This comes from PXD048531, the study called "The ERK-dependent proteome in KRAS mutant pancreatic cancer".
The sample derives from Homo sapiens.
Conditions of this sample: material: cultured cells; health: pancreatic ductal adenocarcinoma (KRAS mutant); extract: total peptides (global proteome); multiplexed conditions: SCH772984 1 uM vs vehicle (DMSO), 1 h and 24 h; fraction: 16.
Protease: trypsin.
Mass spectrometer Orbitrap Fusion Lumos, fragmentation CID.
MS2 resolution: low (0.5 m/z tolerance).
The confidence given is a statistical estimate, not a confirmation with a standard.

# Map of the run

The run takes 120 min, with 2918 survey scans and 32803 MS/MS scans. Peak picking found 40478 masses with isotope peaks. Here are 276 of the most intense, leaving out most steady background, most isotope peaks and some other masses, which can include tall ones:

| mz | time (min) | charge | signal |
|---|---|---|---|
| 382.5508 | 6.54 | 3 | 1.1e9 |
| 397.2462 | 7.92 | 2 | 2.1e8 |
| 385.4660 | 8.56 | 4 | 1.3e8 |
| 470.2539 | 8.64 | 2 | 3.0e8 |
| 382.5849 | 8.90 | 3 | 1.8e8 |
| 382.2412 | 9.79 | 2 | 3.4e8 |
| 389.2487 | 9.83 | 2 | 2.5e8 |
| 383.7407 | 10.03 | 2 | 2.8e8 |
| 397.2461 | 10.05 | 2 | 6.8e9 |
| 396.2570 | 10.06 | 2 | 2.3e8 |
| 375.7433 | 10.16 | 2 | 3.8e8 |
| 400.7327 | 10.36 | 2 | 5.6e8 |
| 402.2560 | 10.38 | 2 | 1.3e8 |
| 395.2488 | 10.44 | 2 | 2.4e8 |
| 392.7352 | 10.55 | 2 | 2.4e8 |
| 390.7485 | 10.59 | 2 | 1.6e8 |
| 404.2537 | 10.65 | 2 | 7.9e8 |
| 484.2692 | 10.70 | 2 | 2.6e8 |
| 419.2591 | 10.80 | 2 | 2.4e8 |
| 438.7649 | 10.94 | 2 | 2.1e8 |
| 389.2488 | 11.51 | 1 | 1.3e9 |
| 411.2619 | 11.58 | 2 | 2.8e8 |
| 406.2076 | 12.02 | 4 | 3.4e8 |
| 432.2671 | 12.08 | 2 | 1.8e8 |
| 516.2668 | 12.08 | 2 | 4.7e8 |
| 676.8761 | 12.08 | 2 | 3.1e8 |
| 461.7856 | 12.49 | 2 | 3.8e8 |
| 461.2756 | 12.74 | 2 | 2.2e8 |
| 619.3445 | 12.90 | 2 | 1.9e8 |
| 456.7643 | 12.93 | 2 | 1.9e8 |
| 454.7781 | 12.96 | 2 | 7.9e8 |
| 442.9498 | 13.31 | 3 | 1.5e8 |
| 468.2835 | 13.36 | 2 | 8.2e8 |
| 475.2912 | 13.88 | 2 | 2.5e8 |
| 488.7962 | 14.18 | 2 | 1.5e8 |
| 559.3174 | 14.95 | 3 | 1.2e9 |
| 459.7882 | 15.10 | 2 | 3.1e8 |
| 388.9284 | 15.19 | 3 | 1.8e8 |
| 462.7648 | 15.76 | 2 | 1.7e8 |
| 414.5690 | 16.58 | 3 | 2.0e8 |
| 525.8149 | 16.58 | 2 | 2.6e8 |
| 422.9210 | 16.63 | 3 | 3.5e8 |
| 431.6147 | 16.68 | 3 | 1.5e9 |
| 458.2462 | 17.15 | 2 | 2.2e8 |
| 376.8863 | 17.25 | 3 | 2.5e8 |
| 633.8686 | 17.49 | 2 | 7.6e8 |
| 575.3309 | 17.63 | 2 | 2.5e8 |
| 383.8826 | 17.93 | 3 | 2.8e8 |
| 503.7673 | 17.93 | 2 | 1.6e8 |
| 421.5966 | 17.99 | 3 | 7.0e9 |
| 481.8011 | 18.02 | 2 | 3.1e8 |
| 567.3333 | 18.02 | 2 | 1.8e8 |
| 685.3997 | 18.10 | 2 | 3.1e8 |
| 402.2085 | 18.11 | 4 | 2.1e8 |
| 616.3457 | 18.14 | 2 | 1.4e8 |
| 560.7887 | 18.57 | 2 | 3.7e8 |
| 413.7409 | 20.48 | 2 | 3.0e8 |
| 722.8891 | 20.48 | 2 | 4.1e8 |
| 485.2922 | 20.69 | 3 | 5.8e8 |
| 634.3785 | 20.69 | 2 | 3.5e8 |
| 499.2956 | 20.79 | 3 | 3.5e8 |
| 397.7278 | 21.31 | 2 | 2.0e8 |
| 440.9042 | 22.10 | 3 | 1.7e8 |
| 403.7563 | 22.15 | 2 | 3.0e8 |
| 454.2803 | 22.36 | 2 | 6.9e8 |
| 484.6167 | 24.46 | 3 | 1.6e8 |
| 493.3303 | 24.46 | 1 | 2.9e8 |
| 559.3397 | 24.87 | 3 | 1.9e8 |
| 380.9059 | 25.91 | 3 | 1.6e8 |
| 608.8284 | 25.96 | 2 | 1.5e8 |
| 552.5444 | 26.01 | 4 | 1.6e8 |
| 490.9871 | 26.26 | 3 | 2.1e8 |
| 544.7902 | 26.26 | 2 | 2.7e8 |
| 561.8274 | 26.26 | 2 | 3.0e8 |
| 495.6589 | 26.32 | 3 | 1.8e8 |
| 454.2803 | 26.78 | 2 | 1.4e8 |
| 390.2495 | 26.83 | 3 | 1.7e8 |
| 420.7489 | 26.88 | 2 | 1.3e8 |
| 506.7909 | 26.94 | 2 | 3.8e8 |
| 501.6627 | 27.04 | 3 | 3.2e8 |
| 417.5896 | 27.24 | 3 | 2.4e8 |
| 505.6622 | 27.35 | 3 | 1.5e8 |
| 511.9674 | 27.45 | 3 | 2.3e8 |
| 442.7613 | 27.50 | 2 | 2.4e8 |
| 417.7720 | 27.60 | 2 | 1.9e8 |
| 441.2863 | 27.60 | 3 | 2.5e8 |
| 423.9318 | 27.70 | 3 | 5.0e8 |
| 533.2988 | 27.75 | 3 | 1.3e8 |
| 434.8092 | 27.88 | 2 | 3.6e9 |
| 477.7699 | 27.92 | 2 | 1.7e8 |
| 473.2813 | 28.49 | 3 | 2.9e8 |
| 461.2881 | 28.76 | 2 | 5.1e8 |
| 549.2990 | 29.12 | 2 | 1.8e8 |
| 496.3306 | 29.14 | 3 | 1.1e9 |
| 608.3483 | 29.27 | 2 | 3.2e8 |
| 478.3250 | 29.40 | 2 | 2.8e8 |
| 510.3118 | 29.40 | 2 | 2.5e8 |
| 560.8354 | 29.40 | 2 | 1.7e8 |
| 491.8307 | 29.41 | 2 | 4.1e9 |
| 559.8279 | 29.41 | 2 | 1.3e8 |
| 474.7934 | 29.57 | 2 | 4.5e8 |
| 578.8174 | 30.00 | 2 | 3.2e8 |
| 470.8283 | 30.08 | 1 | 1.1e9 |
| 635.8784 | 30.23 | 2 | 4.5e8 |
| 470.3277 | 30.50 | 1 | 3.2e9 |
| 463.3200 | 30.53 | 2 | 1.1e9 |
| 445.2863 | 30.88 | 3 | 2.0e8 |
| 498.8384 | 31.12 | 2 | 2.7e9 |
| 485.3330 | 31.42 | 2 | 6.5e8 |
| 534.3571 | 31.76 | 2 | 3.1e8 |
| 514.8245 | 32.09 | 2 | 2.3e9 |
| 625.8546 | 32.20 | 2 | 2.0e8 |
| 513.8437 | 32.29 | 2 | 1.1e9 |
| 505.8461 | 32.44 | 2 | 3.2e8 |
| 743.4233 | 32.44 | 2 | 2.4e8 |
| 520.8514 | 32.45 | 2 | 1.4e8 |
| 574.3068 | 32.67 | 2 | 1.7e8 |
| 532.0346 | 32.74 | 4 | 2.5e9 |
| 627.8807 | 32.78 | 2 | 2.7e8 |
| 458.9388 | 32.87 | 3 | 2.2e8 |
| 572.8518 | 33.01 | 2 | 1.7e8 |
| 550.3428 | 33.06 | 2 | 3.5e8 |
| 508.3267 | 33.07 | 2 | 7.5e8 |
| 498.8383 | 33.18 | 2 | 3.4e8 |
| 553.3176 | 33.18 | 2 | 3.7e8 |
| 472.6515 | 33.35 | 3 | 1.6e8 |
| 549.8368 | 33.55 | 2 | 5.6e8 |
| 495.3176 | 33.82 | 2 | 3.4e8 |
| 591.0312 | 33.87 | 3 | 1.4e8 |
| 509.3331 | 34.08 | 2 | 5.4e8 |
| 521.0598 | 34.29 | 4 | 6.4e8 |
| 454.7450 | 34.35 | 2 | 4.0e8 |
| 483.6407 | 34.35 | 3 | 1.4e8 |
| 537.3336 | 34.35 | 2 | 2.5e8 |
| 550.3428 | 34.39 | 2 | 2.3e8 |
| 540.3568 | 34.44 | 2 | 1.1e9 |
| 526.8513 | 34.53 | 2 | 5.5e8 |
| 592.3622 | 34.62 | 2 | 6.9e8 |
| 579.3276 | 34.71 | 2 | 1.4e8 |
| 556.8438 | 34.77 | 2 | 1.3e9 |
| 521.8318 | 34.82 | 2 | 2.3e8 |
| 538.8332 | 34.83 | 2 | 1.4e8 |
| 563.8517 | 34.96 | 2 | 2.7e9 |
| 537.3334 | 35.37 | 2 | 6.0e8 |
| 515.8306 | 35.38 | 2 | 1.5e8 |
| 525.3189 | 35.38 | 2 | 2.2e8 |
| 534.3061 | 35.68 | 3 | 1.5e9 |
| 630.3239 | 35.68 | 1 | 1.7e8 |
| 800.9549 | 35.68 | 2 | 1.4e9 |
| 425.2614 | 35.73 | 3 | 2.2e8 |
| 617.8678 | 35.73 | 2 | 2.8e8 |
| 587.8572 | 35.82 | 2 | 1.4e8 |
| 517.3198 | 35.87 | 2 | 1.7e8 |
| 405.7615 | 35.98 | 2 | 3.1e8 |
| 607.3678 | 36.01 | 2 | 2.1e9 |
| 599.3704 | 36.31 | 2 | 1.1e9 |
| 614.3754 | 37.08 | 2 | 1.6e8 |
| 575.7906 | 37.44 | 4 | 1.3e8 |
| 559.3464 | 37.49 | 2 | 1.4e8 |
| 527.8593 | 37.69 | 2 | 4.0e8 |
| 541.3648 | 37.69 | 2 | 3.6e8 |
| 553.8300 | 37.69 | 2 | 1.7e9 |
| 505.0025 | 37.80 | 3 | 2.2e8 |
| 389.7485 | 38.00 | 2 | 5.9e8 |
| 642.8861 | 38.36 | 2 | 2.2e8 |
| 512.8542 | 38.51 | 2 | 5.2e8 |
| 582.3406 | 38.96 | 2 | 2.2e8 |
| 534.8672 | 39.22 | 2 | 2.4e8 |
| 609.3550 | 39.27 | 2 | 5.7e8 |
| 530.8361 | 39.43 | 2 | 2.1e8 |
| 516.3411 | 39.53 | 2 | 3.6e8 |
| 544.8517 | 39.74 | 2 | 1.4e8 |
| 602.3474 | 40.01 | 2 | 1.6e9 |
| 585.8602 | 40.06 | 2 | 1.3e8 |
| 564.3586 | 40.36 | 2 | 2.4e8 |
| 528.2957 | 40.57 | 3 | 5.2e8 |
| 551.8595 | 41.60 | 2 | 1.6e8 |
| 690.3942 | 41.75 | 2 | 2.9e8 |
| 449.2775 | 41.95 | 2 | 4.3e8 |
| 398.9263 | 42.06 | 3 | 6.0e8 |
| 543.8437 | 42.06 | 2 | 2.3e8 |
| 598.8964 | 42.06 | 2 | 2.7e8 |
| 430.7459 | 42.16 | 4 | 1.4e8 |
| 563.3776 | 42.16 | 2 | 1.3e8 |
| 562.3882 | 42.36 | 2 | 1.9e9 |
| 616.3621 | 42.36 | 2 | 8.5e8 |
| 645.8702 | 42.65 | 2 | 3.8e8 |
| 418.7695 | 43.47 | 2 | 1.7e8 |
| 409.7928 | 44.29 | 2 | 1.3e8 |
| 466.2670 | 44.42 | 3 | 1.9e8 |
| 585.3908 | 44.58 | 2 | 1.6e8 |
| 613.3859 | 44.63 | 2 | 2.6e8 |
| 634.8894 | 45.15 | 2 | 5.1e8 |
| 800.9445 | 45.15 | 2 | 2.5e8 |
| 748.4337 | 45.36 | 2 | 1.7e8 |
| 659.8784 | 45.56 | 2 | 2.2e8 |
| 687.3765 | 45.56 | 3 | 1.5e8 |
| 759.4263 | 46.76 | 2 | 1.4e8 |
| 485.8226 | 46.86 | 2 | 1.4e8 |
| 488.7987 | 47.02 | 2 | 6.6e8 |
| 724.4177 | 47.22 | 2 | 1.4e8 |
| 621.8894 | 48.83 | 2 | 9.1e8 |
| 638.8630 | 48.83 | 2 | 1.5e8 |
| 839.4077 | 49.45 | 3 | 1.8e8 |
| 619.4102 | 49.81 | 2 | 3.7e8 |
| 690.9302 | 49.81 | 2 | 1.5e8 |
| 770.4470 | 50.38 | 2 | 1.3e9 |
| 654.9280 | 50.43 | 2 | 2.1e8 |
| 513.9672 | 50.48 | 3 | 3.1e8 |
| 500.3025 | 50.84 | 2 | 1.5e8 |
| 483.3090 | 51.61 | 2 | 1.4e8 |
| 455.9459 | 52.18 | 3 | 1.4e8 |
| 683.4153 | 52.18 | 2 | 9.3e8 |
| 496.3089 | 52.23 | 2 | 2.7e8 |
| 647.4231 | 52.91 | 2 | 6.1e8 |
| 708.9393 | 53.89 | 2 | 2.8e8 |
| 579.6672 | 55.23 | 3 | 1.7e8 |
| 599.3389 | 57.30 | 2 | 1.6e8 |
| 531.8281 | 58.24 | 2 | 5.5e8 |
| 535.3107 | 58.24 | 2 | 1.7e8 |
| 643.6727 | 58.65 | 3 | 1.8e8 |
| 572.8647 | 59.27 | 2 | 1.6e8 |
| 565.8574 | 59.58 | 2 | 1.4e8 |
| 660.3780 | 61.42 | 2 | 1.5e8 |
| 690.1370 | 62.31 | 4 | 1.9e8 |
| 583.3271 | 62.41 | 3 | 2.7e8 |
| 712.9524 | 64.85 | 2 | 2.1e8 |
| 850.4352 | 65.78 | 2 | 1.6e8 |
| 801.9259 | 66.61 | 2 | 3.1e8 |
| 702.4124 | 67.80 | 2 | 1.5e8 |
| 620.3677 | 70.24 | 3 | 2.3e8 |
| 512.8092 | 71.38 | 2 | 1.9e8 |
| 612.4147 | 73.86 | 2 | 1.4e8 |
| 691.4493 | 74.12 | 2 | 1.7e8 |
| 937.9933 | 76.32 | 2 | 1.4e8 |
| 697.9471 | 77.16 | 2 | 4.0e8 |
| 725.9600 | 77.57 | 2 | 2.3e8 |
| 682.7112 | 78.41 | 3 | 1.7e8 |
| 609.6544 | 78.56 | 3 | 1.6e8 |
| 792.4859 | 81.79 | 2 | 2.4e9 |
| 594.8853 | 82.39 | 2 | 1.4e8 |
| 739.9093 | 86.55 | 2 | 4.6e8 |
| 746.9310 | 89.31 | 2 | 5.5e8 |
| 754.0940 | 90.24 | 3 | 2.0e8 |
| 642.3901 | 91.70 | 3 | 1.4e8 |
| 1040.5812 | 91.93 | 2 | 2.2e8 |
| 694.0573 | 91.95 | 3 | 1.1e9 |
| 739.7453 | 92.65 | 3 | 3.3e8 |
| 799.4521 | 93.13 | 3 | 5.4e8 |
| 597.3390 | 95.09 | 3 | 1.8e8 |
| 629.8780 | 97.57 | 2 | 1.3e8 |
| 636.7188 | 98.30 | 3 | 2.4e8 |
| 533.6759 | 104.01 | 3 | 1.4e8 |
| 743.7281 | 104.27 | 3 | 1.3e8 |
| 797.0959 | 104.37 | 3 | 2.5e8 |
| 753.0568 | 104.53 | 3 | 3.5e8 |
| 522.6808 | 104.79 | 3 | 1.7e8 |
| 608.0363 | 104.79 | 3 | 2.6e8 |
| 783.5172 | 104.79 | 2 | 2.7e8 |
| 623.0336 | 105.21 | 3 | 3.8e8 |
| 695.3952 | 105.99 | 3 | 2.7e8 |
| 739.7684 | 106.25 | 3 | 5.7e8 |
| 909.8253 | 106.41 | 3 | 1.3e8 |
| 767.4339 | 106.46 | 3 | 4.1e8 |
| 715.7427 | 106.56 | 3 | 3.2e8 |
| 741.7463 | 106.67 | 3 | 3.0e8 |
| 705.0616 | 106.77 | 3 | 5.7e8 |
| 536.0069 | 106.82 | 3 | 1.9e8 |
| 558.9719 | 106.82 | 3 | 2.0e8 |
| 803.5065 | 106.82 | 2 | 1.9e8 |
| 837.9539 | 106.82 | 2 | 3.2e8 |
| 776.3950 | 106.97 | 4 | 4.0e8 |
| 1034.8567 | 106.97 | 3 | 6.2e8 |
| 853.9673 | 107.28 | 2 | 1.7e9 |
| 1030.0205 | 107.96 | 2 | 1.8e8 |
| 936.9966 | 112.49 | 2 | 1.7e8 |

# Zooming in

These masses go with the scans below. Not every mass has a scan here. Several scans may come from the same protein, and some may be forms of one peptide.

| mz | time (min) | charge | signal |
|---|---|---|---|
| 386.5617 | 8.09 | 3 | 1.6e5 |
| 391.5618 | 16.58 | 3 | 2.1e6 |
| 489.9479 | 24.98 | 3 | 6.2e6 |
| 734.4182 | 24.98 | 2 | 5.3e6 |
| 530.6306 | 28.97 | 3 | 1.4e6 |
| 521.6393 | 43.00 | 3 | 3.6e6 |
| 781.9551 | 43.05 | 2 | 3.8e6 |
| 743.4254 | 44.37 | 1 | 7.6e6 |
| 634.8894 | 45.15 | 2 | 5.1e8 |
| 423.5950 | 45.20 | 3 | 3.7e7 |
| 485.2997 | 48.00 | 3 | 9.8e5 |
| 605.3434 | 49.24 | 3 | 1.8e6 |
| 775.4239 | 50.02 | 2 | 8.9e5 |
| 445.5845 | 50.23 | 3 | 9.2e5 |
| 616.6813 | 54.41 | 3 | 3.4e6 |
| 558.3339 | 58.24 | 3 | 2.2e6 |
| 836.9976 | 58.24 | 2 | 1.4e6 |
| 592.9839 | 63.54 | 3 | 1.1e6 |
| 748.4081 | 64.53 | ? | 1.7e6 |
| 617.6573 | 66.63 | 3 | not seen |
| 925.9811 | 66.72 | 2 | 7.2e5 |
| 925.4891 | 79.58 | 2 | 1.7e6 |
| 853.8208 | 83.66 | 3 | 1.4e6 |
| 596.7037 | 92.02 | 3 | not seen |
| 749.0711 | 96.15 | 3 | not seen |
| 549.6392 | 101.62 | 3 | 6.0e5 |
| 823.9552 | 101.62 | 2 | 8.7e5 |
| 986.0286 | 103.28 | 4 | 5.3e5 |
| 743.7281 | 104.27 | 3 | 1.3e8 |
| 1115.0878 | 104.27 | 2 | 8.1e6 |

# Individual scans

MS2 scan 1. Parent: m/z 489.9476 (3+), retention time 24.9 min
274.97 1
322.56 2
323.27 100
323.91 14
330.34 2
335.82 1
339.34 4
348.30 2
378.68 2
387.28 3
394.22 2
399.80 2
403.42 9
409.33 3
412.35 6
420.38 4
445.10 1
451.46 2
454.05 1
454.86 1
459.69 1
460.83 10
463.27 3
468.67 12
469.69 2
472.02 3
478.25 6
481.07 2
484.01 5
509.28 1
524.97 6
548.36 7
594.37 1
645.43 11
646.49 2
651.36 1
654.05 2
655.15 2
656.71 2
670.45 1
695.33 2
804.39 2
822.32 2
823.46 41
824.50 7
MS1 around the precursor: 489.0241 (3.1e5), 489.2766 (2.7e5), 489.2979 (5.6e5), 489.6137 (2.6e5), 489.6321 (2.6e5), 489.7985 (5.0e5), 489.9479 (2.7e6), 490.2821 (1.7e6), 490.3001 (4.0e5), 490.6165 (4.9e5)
Matched peaks: 451.46 [y1 +K[TMTpro]], 548.36 [y2 +P], 645.43 [y3 +P], 323.27 [y3(2+)], 387.28 [y4(2+) +Q], 524.97 [y7(2+) +SST], 420.38 [b1 +[TMTpro]-D], 695.33 [b4 +SST], 823.46 [b5 +Q], 412.35 [b5(2+)], 460.83 [b6(2+) +P], 339.34 [b4-H2O(2+)], 403.42 [b5-H2O(2+)], 646.49 [y3 M+1], 824.50 [b5 M+1]
Suggested sequence: [TMTpro]-DSSTQPPK[TMTpro], confident, 99%

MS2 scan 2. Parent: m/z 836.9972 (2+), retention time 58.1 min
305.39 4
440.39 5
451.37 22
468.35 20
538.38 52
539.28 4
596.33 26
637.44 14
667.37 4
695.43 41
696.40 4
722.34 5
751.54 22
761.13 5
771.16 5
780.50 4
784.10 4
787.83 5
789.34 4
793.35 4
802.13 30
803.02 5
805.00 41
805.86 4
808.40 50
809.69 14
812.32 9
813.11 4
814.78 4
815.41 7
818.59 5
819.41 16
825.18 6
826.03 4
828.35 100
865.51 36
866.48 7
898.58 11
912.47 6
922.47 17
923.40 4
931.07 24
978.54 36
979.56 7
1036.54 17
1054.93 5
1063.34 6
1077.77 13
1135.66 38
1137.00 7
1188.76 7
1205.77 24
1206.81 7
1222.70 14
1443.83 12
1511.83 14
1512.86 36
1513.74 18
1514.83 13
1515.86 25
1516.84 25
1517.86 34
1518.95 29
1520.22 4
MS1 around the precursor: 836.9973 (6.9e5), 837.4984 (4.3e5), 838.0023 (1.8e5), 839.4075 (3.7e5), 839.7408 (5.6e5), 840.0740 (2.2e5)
Matched peaks: 451.37 [y1 +K[TMTpro]], 538.38 [y2 +S], 637.44 [y3 +V], 751.54 [y4 +N], 865.51 [y5 +N], 978.54 [y6 +I], 1077.77 [y7 +V], 1205.77 [y8 +Q], 468.35 [b1 +[TMTpro]-Y], 596.33 [b2 +Q], 695.43 [b3 +V], 808.40 [b4 +I], 922.47 [b5 +N], 1036.54 [b6 +N], 1135.66 [b7 +V], 1222.70 [b8 +S], 1188.76 [y8-NH3], 440.39 [a1], 667.37 [a3], 780.50 [a4], 828.35 [precursor-H2O(2+)], 539.28 [y2 M+1], 696.40 [b3 M+1], 866.48 [y5 M+1], 923.40 [b5 M+1], 979.56 [y6 M+1], 1206.81 [y8 M+1]
Suggested sequence: [TMTpro]-YQVINNVSK[TMTpro], confident, 99%

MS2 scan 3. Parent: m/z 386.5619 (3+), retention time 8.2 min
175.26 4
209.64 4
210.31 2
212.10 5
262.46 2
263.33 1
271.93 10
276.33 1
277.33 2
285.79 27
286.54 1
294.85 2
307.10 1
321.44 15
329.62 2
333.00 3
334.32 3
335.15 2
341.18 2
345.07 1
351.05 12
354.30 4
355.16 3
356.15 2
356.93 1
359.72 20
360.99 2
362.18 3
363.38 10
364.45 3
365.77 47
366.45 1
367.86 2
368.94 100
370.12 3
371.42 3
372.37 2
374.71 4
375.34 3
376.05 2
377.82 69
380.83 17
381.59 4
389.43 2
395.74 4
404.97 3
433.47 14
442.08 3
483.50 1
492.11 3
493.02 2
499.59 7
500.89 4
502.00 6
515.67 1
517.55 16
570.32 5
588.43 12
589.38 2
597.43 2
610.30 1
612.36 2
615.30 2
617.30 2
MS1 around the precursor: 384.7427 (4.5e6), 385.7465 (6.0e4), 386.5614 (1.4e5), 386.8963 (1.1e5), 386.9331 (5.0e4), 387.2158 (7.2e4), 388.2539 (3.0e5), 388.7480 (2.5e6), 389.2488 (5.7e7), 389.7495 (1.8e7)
Matched peaks: 175.26 [y1 +R], 389.43 [y3 +LT], 517.55 [y4 +Q], 588.43 [y5 +A], 294.85 [y5(2+)], 363.38 [y6(2+) +H], 433.47 [b1 +[TMTpro]-Q], 321.44 [b3(2+) +HA], 285.79 [b2(2+) or y5-H2O(2+)], 380.83 [precursor-H2O(3+)], 589.38 [y5 M+1]
Suggested sequence: [TMTpro]-QHAQLTR, confident, 98%

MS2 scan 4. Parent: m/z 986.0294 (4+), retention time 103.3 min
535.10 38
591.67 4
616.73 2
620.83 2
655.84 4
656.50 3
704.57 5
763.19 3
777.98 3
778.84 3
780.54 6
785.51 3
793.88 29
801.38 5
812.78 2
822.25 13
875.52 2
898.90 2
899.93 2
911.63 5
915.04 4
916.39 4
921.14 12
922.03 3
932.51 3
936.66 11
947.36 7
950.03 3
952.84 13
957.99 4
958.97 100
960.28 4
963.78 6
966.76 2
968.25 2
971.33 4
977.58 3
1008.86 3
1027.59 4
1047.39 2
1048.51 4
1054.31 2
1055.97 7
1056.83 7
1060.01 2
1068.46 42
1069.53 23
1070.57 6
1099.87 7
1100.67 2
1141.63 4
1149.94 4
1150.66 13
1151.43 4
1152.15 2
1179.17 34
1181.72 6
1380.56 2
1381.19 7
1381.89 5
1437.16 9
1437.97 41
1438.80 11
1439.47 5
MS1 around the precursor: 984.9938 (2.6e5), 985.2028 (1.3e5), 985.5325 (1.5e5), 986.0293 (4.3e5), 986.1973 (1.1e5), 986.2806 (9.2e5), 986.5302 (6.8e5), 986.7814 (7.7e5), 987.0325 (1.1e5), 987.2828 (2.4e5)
Matched peaks: 1068.46 [y11], 535.10 [y11(2+)], 1181.72 [y12 +I], 793.88 [y16(2+)], 822.25 [y17(2+) +G], 916.39 [y19(2+) +ST], 958.97 [b7], 1099.87 [b18(2+)], 1437.16 [b25(2+)], 1069.53 [y11 M+1]
Suggested sequence: [TMTpro]-TPLLGDGPR[Dimethyl]APFNQEGQSTGPPPLIPGLGQQGAQGR, possible, 55%

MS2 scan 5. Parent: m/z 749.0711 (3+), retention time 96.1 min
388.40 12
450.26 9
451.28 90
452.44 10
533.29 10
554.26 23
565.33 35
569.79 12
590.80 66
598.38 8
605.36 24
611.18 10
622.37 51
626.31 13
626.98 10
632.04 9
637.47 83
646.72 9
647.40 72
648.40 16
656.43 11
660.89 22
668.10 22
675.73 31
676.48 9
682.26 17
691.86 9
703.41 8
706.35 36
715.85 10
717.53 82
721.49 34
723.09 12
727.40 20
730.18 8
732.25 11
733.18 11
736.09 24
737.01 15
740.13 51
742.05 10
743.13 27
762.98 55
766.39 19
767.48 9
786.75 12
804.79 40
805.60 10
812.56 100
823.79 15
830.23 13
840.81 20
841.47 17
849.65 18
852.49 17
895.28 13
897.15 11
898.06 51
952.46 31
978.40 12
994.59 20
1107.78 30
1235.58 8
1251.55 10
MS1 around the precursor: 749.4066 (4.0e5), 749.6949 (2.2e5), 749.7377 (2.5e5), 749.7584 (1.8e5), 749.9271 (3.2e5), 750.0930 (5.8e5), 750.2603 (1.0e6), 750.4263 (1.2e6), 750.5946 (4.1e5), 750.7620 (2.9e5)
Matched peaks: 451.28 [y1 +K[TMTpro]], 721.49 [y4 +VGN], 994.59 [y6 +C[Carbamidomethyl]I], 1107.78 [y7 +L], 554.26 [y7(2+)], 569.79 [b7(2+)], 1251.55 [b8 +L], 626.31 [b8(2+)], 706.35 [b9(2+) +C[Carbamidomethyl]], 762.98 [b10(2+) +I], 703.41 [y4-H2O], 565.33 [y2 or b2], 605.36 [y3-NH3 or b3-NH3], 622.37 [y3 or b3], 812.56 [y11(2+) or b11(2+)], 840.81 [y12(2+) or b12(2+)], 743.13 [precursor-H2O(3+)], 452.44 [y1 M+1]
Suggested sequence: [TMTpro]-M[Oxidation]LGNEIC[Carbamidomethyl]LC[Carbamidomethyl]IVGNK[TMTpro], confident, 99%

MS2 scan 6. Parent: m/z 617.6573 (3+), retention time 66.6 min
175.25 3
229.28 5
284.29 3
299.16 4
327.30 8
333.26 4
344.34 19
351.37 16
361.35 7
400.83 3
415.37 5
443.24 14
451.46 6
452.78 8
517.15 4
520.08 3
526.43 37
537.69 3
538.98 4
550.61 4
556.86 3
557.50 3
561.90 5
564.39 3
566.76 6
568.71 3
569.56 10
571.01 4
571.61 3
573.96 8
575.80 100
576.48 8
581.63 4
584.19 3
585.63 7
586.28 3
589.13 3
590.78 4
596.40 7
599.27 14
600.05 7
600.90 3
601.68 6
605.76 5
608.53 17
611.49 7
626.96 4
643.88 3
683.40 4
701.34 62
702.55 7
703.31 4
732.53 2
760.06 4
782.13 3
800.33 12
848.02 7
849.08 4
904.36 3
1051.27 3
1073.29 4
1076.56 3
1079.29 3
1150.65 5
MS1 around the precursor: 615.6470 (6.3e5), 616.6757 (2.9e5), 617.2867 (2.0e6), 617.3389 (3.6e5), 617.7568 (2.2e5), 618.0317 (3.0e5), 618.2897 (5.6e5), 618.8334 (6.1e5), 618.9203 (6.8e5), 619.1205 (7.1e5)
Matched peaks: 175.25 [y1 +R], 333.26 [y3 +GT], 701.34 [y7], 351.37 [y7(2+)], 800.33 [y8 +V], 400.83 [y8(2+)], 732.53 [b5], 904.36 [b7 +DG], 526.43 [b8(2+) +F], 1150.65 [b9 +V], 575.80 [b9(2+)], 683.40 [y7-H2O]
Suggested sequence: [TMTpro]-GSPGEDGFVPSALGTR, probable, 90%

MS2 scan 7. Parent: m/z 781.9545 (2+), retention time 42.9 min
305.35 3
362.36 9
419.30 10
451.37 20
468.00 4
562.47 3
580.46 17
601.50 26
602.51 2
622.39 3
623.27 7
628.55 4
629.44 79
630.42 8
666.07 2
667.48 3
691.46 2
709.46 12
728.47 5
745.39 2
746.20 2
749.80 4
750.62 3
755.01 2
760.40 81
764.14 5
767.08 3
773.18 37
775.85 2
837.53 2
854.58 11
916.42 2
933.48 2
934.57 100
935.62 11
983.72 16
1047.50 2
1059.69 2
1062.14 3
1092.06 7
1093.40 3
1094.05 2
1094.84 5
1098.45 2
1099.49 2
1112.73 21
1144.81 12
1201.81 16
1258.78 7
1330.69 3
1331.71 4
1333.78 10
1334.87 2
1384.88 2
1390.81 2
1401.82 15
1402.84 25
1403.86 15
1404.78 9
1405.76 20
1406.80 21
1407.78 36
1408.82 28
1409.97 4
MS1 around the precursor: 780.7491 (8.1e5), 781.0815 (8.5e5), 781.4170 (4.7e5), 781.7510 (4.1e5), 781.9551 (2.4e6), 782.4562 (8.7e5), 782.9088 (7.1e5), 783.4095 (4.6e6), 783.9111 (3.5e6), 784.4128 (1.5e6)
Matched peaks: 451.37 [y1 +K[TMTpro]], 580.46 [y2 +E], 709.46 [y3 +E], 934.57 [y5 +PQ], 468.00 [y5(2+)], 1144.81 [y7 +PL], 1201.81 [y8 +G], 362.36 [b1 +[TMTpro]-G], 419.30 [b2 +G], 629.44 [b4 +PL], 854.58 [b6 +PQ], 983.72 [b7 +E], 1112.73 [b8 +E], 562.47 [y2-H2O], 691.46 [y3-H2O], 601.50 [y8(2+) or a4], 773.18 [precursor-H2O(2+)], 630.42 [b4 M+1], 935.62 [y5 M+1]
Suggested sequence: [TMTpro]-GGPLPQEEK[TMTpro], confident, 99%

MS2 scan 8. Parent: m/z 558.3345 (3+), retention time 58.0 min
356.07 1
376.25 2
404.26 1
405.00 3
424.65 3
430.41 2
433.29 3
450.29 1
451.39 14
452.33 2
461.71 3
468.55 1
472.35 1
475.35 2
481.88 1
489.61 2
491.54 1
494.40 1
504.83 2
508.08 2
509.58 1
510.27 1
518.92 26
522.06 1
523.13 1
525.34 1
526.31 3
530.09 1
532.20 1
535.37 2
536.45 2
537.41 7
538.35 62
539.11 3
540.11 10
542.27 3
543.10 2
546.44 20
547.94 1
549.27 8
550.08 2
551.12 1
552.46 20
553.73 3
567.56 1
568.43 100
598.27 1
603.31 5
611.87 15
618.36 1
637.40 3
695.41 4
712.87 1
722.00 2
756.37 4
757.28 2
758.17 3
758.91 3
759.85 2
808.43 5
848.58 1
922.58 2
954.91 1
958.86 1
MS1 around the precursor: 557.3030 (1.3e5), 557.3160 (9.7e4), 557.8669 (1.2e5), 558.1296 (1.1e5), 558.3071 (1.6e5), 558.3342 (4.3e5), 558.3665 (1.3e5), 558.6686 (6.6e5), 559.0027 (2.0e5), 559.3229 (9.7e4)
Same neutral mass as scan 2, in a different charge state and at about the same time. Recurring here: scan 2's b3, b4, b5, y1, y2 and y3.
Matched peaks: 451.39 [y1 +K[TMTpro]], 538.35 [y2 +S], 637.40 [y3 +V], 695.41 [b3 +[TMTpro]-YQV], 808.43 [b4 +I], 922.58 [b5 +N], 461.71 [b5(2+)], 518.92 [b6(2+) +N], 611.87 [b8(2+) +VS], 568.43 [b7(2+) or a2], 552.46 [precursor-H2O(3+)], 452.33 [y1 M+1]
Suggested sequence: [TMTpro]-YQVINNVSK[TMTpro], confident, 99%

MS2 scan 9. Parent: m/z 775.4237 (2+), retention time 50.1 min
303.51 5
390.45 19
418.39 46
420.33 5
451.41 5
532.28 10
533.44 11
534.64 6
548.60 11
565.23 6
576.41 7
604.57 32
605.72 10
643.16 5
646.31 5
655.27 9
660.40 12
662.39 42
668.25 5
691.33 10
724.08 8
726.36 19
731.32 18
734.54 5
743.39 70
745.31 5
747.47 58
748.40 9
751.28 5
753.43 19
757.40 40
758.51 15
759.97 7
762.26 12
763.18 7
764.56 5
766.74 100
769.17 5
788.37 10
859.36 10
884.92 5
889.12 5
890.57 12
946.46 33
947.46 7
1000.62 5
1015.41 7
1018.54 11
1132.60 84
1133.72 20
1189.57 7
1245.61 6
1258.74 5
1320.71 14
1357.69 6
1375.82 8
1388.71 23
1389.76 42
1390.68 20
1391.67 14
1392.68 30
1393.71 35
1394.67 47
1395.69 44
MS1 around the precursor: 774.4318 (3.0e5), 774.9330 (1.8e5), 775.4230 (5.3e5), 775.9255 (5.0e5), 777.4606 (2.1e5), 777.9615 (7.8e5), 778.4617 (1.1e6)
Matched peaks: 532.28 [y5], 660.40 [y6 +Q], 788.37 [y7 +Q], 859.36 [y8 +A], 946.46 [y9 +S], 1132.60 [y10 +W], 418.39 [b1 +[TMTpro]-L], 604.57 [b2 +W], 691.33 [b3 +S], 890.57 [b5 +AQ], 1018.54 [b6 +Q], 1189.57 [b8 +GN], 1375.82 [b10 +SV], 1000.62 [b6-H2O], 1258.74 [b9-H2O], 1357.69 [b10-H2O], 390.45 [a1], 576.41 [a2], 734.54 [a4], 766.74 [precursor-H2O(2+)], 605.72 [b2 M+1], 947.46 [y9 M+1], 1133.72 [y10 M+1]
Suggested sequence: [TMTpro]-LWSAQQGNSVR, confident, 99%

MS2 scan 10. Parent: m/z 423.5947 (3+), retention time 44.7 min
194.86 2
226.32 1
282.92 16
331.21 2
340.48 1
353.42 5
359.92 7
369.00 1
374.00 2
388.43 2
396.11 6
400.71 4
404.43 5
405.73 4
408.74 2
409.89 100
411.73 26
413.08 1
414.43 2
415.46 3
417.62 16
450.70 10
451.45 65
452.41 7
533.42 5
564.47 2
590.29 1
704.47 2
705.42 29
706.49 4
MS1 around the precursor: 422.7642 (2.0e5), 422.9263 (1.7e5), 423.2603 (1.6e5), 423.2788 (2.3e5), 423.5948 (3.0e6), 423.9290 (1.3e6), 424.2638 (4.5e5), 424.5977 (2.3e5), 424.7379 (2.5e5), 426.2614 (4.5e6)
Matched peaks: 451.45 [y3 +LYR], 564.47 [y4 +L], 282.92 [y4(2+)], 705.42 [b4], 353.42 [b4(2+)], 409.89 [b5(2+) +L], 417.62 [precursor-H2O(3+)], 452.41 [y3 M+1], 706.49 [b4 M+1]
Suggested sequence: [TMTpro]-GVFPLLYR, probable, 85%

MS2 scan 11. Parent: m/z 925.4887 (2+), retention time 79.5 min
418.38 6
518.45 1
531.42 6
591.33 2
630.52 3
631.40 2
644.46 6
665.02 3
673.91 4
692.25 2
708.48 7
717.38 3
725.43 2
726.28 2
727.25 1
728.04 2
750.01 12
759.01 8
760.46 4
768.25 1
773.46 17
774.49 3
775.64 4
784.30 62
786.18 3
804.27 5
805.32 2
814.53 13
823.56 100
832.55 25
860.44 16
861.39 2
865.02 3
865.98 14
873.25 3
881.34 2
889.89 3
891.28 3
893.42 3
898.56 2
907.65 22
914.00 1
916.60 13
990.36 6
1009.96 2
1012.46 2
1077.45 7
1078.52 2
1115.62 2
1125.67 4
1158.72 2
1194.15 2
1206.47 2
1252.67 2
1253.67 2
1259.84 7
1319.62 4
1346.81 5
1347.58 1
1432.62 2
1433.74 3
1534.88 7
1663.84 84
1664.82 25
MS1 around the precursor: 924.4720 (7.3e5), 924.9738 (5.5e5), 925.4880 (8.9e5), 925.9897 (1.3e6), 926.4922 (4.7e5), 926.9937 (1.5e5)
Matched peaks: 591.33 [y6], 893.42 [y9 +SNT], 990.36 [y10 +P], 1077.45 [y11 +S], 1319.62 [y13 +IE], 418.38 [b1 +[TMTpro]-L], 531.42 [b2 +I], 644.46 [b3 +I], 773.46 [b4 +E], 860.44 [b5 +S], 1158.72 [b8 +PSN], 1259.84 [b9 +T], 1346.81 [b10 +S], 1433.74 [b11 +S], 1534.88 [b12 +T], 1663.84 [b13 +E], 832.55 [a5], 916.60 [precursor-H2O(2+)], 774.49 [b4 M+1], 861.39 [b5 M+1], 1078.52 [y11 M+1], 1664.82 [b13 M+1]
Suggested sequence: [TMTpro]-LIIESPSNTSSTEPA, confident, 99%

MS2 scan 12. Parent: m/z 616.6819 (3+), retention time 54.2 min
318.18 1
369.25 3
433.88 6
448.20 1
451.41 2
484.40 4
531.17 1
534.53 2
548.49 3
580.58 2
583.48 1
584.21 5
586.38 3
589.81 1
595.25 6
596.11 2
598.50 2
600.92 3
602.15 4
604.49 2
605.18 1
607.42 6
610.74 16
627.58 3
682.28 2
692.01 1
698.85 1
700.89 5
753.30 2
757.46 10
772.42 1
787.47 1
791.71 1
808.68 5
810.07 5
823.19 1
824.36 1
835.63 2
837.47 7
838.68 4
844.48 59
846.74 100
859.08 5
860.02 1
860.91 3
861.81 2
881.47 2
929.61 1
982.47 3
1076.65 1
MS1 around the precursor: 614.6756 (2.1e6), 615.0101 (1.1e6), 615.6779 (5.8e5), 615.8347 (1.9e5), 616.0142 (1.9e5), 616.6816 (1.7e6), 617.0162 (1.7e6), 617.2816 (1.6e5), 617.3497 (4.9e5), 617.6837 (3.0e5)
Matched peaks: 595.25 [y4], 881.47 [y8], 982.47 [y9 +T], 433.88 [b2(2+) +[TMTpro]-K[TMTpro]E], 484.40 [b3(2+) +T], 548.49 [b5(2+) +GA], 627.58 [b7(2+) +AS], 700.89 [b8(2+) +F], 757.46 [b9(2+) +L], 837.47 [b10(2+) +C[Carbamidomethyl]], 610.74 [precursor-H2O(3+)], 596.11 [y4 M+1]
Suggested sequence: [TMTpro]-K[TMTpro]ETGAASFLC[Carbamidomethyl]R, confident, 99%

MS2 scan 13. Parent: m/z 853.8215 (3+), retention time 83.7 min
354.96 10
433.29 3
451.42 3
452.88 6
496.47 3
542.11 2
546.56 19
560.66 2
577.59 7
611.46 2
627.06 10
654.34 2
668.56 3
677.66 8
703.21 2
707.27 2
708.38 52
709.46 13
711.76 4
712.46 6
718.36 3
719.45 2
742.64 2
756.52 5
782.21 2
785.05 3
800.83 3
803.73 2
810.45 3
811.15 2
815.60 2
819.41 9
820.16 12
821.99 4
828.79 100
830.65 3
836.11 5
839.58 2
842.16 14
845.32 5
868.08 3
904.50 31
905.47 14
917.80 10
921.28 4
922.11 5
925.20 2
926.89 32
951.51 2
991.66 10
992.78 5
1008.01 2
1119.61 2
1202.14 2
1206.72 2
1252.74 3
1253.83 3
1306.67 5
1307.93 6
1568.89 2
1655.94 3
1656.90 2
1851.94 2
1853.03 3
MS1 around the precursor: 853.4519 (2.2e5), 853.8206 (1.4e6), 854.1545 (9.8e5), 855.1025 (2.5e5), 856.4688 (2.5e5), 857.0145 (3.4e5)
Matched peaks: 451.42 [y1 +K[TMTpro]], 611.46 [y2 +C[Carbamidomethyl]], 708.38 [y3 +P], 354.96 [y3(2+)], 904.50 [y5 +PV], 452.88 [y5(2+)], 991.66 [y6 +S], 496.47 [y6(2+)], 1119.61 [y7 +Q], 560.66 [y7(2+)], 1206.72 [y8 +S], 1307.93 [y9 +T], 433.29 [b1 +[TMTpro]-Q], 546.56 [b2 +I], 756.52 [b4 +PI], 577.59 [b9(2+)], 1252.74 [b10 +V], 627.06 [b10(2+)], 677.66 [b11(2+) +T], 1568.89 [b13 +SQ], 785.05 [b13(2+)], 1655.94 [b14 +S], 828.79 [b14(2+)], 1851.94 [b16 +PV], 926.89 [b16(2+)], 839.58 [b5-H2O], 668.56 [b11-H2O(2+)], 819.41 [b14-H2O(2+)], 868.08 [b15-H2O(2+)], 917.80 [b16-H2O(2+)], 709.46 [y3 M+1], 905.47 [y5 M+1], 992.78 [y6 M+1], 1253.83 [b10 M+1], 1656.90 [b14 M+1], 1853.03 [b16 M+1]
Suggested sequence: [TMTpro]-QIPITGPAAVTSQSPVPC[Carbamidomethyl]K[TMTpro], confident, 99%

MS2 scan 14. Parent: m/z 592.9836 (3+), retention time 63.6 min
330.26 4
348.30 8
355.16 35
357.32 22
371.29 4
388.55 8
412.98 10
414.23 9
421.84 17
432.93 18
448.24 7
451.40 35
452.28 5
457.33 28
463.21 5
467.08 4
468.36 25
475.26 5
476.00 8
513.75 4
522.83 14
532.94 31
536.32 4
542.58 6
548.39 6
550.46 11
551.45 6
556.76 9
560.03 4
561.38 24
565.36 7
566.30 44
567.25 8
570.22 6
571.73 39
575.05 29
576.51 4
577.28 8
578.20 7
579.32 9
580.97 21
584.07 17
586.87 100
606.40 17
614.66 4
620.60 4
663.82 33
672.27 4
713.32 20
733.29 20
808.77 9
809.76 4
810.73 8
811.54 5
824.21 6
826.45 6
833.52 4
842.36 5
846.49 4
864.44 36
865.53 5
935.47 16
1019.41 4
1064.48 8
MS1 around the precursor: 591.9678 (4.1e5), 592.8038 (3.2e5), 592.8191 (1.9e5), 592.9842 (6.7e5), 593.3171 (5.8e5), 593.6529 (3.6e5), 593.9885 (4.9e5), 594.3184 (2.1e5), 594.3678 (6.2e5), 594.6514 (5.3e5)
Matched peaks: 451.40 [y1 +K[TMTpro]], 566.30 [y2 +D], 713.32 [y3 +M[Oxidation]], 357.32 [y3(2+)], 842.36 [y4 +E], 421.84 [y4(2+)], 457.33 [y5(2+) +A], 522.83 [y6(2+) +M], 579.32 [y7(2+) +L], 672.27 [y9(2+) +VS], 733.29 [b4], 864.44 [b5 +M], 432.93 [b5(2+)], 935.47 [b6 +A], 468.36 [b6(2+)], 1064.48 [b7 +E], 532.94 [b7(2+)], 606.40 [b8(2+) +M[Oxidation]], 663.82 [b9(2+) +D], 548.39 [y2-H2O], 513.75 [y6-H2O(2+)], 586.87 [precursor-H2O(3+)], 452.28 [y1 M+1], 567.25 [y2 M+1], 865.53 [b5 M+1]
Suggested sequence: [TMTpro]-EVSLMAEM[Oxidation]DK[TMTpro], confident, 99%

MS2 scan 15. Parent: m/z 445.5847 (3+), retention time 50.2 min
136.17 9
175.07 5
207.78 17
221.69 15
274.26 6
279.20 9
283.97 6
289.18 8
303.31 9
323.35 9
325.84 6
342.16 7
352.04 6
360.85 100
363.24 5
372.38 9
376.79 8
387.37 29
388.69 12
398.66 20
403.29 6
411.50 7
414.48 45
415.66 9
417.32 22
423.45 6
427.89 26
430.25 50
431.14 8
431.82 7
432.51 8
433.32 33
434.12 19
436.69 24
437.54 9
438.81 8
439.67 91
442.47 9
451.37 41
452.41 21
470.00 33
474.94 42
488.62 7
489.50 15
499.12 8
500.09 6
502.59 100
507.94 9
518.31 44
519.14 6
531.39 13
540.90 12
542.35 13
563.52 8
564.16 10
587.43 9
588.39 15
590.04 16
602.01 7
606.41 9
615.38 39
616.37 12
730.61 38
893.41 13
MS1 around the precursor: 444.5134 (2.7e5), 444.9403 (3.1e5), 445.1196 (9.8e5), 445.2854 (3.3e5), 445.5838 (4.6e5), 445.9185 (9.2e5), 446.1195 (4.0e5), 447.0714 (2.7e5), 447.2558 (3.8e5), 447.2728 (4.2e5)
Matched peaks: 175.07 [y1 +R], 274.26 [y2 +V], 387.37 [y3 +L], 502.59 [y4 +D], 615.38 [y5 +L], 730.61 [y6 +D], 893.41 [y7 +Y], 442.47 [b1 +[TMTpro]-H], 221.69 [b1(2+)], 303.31 [b2(2+) +Y], 360.85 [b3(2+) +D], 417.32 [b4(2+) +L], 474.94 [b5(2+) +D], 531.39 [b6(2+) +L], 587.43 [b2-H2O], 414.48 [a1], 439.67 [precursor-H2O(3+)], 136.17 [immonium Y], 616.37 [y5 M+1]
Suggested sequence: [TMTpro]-HYDLDLVR, confident, 99%

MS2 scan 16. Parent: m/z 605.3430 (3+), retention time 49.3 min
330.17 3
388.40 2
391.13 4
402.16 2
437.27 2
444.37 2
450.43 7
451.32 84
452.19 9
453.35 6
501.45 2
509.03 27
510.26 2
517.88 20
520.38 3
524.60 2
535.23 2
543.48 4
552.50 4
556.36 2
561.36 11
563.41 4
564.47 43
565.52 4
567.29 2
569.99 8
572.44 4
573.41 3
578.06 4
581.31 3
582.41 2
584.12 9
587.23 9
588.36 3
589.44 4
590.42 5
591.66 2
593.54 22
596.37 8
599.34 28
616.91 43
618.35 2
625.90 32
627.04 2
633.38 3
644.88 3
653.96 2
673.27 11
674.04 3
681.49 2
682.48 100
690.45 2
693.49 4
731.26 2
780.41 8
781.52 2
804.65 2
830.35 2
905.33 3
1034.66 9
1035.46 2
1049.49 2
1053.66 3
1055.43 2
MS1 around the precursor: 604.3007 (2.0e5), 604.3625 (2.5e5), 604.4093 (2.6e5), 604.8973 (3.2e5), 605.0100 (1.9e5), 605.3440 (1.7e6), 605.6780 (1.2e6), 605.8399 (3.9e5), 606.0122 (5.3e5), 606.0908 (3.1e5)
Matched peaks: 451.32 [y1 +K[TMTpro]], 564.47 [y2 +L], 693.49 [y3 +E], 780.41 [y4 +S], 520.38 [b2 +[TMTpro]-SQ], 633.38 [b3 +I], 690.45 [b4 +G], 804.65 [b5 +N], 1034.66 [b7 +TE], 517.88 [b7(2+)], 561.36 [b8(2+) +S], 625.90 [b9(2+) +E], 682.48 [b10(2+) +L], 509.03 [b7-H2O(2+)], 616.91 [b9-H2O(2+)], 673.27 [b4-NH3 or b10-H2O(2+)], 599.34 [precursor-H2O(3+)], 452.19 [y1 M+1], 565.52 [y2 M+1], 781.52 [y4 M+1], 1035.46 [b7 M+1]
Suggested sequence: [TMTpro]-SQIGNTESELK[TMTpro], confident, 99%

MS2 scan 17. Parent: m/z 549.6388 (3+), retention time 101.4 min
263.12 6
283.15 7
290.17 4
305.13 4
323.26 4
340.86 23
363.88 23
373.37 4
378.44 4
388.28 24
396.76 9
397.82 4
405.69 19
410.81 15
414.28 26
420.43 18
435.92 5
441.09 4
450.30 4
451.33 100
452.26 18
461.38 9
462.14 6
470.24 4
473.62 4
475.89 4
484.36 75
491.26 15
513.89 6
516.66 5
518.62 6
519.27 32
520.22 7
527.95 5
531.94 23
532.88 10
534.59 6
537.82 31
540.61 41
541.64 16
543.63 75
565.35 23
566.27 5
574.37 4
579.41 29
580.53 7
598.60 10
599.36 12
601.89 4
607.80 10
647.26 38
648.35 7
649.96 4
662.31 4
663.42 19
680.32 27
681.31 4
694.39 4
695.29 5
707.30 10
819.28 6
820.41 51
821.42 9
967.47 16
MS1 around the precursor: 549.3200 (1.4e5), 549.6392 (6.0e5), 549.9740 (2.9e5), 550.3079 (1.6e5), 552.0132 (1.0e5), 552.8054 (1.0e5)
Matched peaks: 451.33 [y1 +K[TMTpro]], 565.35 [y2 +N], 283.15 [y2(2+)], 680.32 [y3 +D], 340.86 [y3(2+)], 414.28 [y4(2+) +F], 491.26 [b1 +[TMTpro]-W], 707.30 [b3 +TD], 820.41 [b4 +L], 410.81 [b4(2+)], 967.47 [b5 +F], 484.36 [b5(2+)], 662.31 [y3-H2O], 663.42 [y3-NH3], 519.27 [y6-H2O(2+)], 574.37 [b2-H2O], 405.69 [y4-NH3(2+) or y4-H2O(2+)], 543.63 [precursor-H2O(3+)], 452.26 [y1 M+1], 566.27 [y2 M+1], 681.31 [y3 M+1], 821.42 [b4 M+1]
Suggested sequence: [TMTpro]-WTDLFDNK[TMTpro], confident, 99%

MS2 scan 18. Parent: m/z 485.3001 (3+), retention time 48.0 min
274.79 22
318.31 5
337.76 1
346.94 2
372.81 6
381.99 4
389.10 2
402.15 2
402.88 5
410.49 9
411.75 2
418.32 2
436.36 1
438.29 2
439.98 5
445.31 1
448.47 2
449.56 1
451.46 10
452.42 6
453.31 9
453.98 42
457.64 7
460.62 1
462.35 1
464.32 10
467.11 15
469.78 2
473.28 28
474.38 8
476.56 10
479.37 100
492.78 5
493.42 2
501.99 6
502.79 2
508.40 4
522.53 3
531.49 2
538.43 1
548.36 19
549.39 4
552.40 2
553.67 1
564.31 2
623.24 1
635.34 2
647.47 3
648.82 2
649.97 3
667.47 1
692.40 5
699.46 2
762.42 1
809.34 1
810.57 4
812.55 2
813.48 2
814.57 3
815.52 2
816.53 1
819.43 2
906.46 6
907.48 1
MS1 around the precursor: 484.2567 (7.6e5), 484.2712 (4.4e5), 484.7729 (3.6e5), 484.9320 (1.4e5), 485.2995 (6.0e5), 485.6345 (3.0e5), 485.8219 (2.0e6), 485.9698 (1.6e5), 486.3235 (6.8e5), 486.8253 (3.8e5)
Matched peaks: 451.46 [y1 +K[TMTpro]], 522.53 [y2 +A], 692.40 [y4 +GL], 346.94 [y4(2+)], 381.99 [b5(2+)], 819.43 [b6 +G], 410.49 [b6(2+)], 467.11 [b7(2+) +L], 548.36 [b3-H2O], 549.39 [b3-H2O M+1]
Suggested sequence: [TMTpro]-SSSPVGLAK[TMTpro], confident, 98%

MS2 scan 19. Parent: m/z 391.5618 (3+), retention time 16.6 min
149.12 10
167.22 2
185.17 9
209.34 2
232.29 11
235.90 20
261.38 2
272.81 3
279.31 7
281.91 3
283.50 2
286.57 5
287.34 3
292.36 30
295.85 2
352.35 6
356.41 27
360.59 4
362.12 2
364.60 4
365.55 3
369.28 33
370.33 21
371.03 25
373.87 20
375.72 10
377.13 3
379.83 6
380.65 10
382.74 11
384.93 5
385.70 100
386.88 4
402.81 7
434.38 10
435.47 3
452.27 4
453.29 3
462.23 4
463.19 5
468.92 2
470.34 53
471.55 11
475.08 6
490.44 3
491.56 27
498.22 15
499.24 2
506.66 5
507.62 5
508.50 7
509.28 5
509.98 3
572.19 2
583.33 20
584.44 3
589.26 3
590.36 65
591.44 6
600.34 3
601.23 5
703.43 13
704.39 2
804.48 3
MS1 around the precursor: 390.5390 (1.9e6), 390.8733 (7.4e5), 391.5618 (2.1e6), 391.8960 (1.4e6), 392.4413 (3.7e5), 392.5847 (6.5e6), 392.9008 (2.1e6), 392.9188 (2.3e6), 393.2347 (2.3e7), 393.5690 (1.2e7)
Matched peaks: 232.29 [y2 +GR], 369.28 [y3 +H], 185.17 [y3(2+)], 470.34 [y4 +T], 235.90 [y4(2+)], 583.33 [y5 +L], 292.36 [y5(2+)], 434.38 [b1 +[TMTpro]-Q[Deamidated]], 590.36 [b3 +GV], 703.43 [b4 +L], 804.48 [b5 +T], 385.70 [precursor-H2O(3+)], 435.47 [b1 M+1], 584.44 [y5 M+1], 591.44 [b3 M+1], 704.39 [b4 M+1]
Suggested sequence: [TMTpro]-Q[Deamidated]GVLTHGR, confident, 99%

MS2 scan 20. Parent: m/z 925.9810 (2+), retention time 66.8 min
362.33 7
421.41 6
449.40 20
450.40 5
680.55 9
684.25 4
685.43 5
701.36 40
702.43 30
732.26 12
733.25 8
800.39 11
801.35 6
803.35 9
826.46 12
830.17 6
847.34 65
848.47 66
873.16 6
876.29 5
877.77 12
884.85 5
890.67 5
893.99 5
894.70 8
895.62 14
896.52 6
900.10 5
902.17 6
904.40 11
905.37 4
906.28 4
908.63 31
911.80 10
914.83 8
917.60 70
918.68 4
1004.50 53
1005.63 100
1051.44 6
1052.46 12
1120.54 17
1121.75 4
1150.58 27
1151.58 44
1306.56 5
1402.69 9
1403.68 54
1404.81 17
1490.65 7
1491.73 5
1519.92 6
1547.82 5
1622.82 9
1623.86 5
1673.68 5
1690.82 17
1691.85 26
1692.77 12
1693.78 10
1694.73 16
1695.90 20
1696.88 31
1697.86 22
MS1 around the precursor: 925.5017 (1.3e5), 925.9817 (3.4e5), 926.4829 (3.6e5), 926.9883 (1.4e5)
Same neutral mass as scan 6, in a different charge state and at about the same time. The peaks in common include scan 6's b5, b7, b9, y7 and y8.
Matched peaks: 701.36 [y7], 800.39 [y8 +V], 1004.50 [y10 +GF], 1402.69 [y14], 362.33 [b1 +[TMTpro]-G], 449.40 [b2 +S], 732.26 [b5 +PGE], 847.34 [b6 +D], 904.40 [b7 +G], 1051.44 [b8 +F], 1150.58 [b9 +V], 684.25 [y7-NH3], 876.29 [a7], 1306.56 [a11], 1490.65 [a13], 1547.82 [a14], 450.40 [b2 M+1], 801.35 [y8 M+1], 905.37 [b7 M+1]
Suggested sequence: [TMTpro]-GSPGEDGFVPSALGTR, probable, 90%

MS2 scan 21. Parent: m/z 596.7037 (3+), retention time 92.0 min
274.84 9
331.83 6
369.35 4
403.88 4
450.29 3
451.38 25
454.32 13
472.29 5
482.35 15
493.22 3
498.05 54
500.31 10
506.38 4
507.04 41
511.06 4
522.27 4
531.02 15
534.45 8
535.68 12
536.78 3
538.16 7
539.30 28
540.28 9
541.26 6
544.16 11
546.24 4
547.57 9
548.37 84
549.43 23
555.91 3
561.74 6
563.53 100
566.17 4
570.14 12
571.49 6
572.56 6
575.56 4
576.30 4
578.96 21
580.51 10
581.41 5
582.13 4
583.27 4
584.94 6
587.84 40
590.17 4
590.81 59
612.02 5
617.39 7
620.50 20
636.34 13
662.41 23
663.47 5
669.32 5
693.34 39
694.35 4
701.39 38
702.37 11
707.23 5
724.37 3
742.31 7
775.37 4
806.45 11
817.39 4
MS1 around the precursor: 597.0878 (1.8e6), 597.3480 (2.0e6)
Matched peaks: 451.38 [y1 +K[TMTpro]], 548.37 [y2 +P], 274.84 [y2(2+)], 662.41 [y3 +N], 544.16 [y7(2+)], 636.34 [y9(2+) +AL], 701.39 [b4], 450.29 [b6(2+) +PT], 507.04 [b7(2+) +L], 563.53 [b8(2+) +L], 620.50 [b9(2+) +N], 498.05 [b7-H2O(2+)], 549.43 [y2 M+1], 663.47 [y3 M+1], 702.37 [b4 M+1]
Suggested sequence: [TMTpro]-DPALPTLLNPK[TMTpro] picked at isotope +1, possible, 55%; or [TMTpro]-M[Oxidation]EK[TMTpro]INPK[TMTpro], possible, 40%
Different peptides fit this precursor.

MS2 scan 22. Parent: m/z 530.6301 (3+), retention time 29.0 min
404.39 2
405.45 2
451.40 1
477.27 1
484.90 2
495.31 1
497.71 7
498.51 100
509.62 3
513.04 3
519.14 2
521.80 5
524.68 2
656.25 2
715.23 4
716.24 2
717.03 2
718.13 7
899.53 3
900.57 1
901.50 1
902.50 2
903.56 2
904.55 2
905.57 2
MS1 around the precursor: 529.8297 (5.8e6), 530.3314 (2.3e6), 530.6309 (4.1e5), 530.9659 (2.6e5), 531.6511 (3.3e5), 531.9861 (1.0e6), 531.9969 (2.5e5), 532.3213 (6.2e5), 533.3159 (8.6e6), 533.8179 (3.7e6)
Matched peaks: none made
Suggested sequence: [TMTpro]-TFRDEEGK[TMTpro], possible, 60%

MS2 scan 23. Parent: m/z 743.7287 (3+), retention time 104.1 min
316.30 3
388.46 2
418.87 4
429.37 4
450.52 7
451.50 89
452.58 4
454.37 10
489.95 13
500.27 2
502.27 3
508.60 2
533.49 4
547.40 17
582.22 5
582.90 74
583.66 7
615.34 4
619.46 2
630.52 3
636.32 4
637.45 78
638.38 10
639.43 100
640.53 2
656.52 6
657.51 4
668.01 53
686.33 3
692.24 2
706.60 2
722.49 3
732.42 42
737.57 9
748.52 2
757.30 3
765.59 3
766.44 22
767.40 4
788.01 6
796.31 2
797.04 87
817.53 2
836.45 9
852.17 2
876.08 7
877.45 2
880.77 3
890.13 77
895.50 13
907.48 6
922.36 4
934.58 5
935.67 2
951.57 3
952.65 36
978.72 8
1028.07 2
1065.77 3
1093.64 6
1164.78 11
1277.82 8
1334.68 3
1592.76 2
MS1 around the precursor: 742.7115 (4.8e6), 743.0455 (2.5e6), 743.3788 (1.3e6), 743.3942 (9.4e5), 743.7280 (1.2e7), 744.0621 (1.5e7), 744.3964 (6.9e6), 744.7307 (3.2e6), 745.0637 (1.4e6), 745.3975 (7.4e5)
Matched peaks: 451.50 [y1 +K[TMTpro]], 637.45 [y2 +W], 766.44 [y3 +E], 895.50 [y4 +E], 952.65 [y5 +G], 1065.77 [y6 +L], 533.49 [y6(2+)], 737.57 [b4], 836.45 [b5 +V], 907.48 [b6 +A], 454.37 [b6(2+)], 978.72 [b7 +A], 489.95 [b7(2+)], 1093.64 [b8 +D], 547.40 [b8(2+)], 1164.78 [b9 +A], 582.90 [b9(2+)], 1277.82 [b10 +L], 639.43 [b10(2+)], 1334.68 [b11 +G], 668.01 [b11(2+)], 732.42 [b12(2+) +E], 1592.76 [b13 +E], 797.04 [b13(2+)], 890.13 [b14(2+) +W], 619.46 [y2-H2O], 934.58 [y5-H2O], 630.52 [b10-H2O(2+)], 788.01 [b13-H2O(2+)], 452.58 [y1 M+1], 638.38 [y2 M+1], 767.40 [y3 M+1]
Suggested sequence: [TMTpro]-MATEVAADALGEEWK[TMTpro], confident, 99%

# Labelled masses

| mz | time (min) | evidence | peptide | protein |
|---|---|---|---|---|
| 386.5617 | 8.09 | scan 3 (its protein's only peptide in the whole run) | [TMTpro]-QHAQLTR | ZNF565 (rests on one peptide) |
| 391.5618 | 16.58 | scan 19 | [TMTpro]-Q[Deamidated]GVLTHGR | RPS6 |
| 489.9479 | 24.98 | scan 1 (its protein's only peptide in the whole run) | [TMTpro]-DSSTQPPK[TMTpro] | ZC3H18 (rests on one peptide) |
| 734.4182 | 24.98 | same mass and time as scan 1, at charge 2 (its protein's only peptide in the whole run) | [TMTpro]-DSSTQPPK[TMTpro] | ZC3H18 (rests on one peptide) |
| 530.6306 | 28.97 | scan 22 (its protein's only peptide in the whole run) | [TMTpro]-TFRDEEGK[TMTpro] (uncertain) | TAF1L (or a close relative), if the peptide is right (rests on one peptide) |
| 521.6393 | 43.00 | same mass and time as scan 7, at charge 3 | [TMTpro]-GGPLPQEEK[TMTpro] | WDR33 |
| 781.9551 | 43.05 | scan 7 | [TMTpro]-GGPLPQEEK[TMTpro] | WDR33 |
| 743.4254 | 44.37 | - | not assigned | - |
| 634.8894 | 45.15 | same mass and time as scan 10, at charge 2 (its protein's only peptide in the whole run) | [TMTpro]-GVFPLLYR | PKLR (rests on one peptide) |
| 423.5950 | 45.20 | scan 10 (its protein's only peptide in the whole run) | [TMTpro]-GVFPLLYR | PKLR (rests on one peptide) |
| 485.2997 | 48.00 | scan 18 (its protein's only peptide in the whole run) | [TMTpro]-SSSPVGLAK[TMTpro] | EIF4ENIF1 (rests on one peptide) |
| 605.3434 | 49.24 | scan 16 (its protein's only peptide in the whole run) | [TMTpro]-SQIGNTESELK[TMTpro] | GDAP1 (rests on one peptide) |
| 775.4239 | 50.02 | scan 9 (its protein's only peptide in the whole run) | [TMTpro]-LWSAQQGNSVR | TAF5L (rests on one peptide) |
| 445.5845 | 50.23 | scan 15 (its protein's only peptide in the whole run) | [TMTpro]-HYDLDLVR | NAAA (rests on one peptide) |
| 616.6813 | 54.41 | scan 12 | [TMTpro]-K[TMTpro]ETGAASFLC[Carbamidomethyl]R | TPP2 |
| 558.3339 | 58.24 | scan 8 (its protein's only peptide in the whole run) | [TMTpro]-YQVINNVSK[TMTpro] | ANO6 (rests on one peptide) |
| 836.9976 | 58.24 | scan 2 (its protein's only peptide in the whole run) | [TMTpro]-YQVINNVSK[TMTpro] | ANO6 (rests on one peptide) |
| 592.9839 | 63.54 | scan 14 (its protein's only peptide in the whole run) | [TMTpro]-EVSLMAEM[Oxidation]DK[TMTpro] | SPATS2L (rests on one peptide) |
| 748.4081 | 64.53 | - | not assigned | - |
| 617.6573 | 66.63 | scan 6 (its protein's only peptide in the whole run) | [TMTpro]-GSPGEDGFVPSALGTR | EEF1AKMT2 (rests on one peptide) |
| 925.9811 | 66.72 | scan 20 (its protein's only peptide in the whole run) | [TMTpro]-GSPGEDGFVPSALGTR | EEF1AKMT2 (rests on one peptide) |
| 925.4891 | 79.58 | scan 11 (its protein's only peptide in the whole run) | [TMTpro]-LIIESPSNTSSTEPA | COIL (rests on one peptide) |
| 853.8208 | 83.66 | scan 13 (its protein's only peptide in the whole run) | [TMTpro]-QIPITGPAAVTSQSPVPC[Carbamidomethyl]K[TMTpro] | RMC1 (rests on one peptide) |
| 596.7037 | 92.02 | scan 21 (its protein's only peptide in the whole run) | [TMTpro]-DPALPTLLNPK[TMTpro] picked at isotope +1 (uncertain) | MOGS, if the peptide is right (rests on one peptide) |
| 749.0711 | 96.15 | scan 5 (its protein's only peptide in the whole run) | [TMTpro]-M[Oxidation]LGNEIC[Carbamidomethyl]LC[Carbamidomethyl]IVGNK[TMTpro] | RAB21 (rests on one peptide) |
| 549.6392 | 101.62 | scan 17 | [TMTpro]-WTDLFDNK[TMTpro] | TPP2 |
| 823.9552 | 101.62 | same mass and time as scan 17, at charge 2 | [TMTpro]-WTDLFDNK[TMTpro] | TPP2 |
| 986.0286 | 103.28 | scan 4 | [TMTpro]-TPLLGDGPR[Dimethyl]APFNQEGQSTGPPPLIPGLGQQGAQGR (uncertain) | WDR33, if the peptide is right |
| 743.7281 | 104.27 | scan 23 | [TMTpro]-MATEVAADALGEEWK[TMTpro] | RPS6 |
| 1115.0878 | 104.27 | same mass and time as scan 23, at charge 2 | [TMTpro]-MATEVAADALGEEWK[TMTpro] | RPS6 |

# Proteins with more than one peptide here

- Scans 12 and 17: 2 peptides of Tripeptidyl-peptidase 2 (TPP2, P29144). These scans cover residues 19-29 and 1173-1180 of its 1249 residues.
- Scans 19 and 23: 2 peptides of Small ribosomal subunit protein eS6 (RPS6, P62753). These scans cover residues 32-46 and 65-72 of its 249 residues.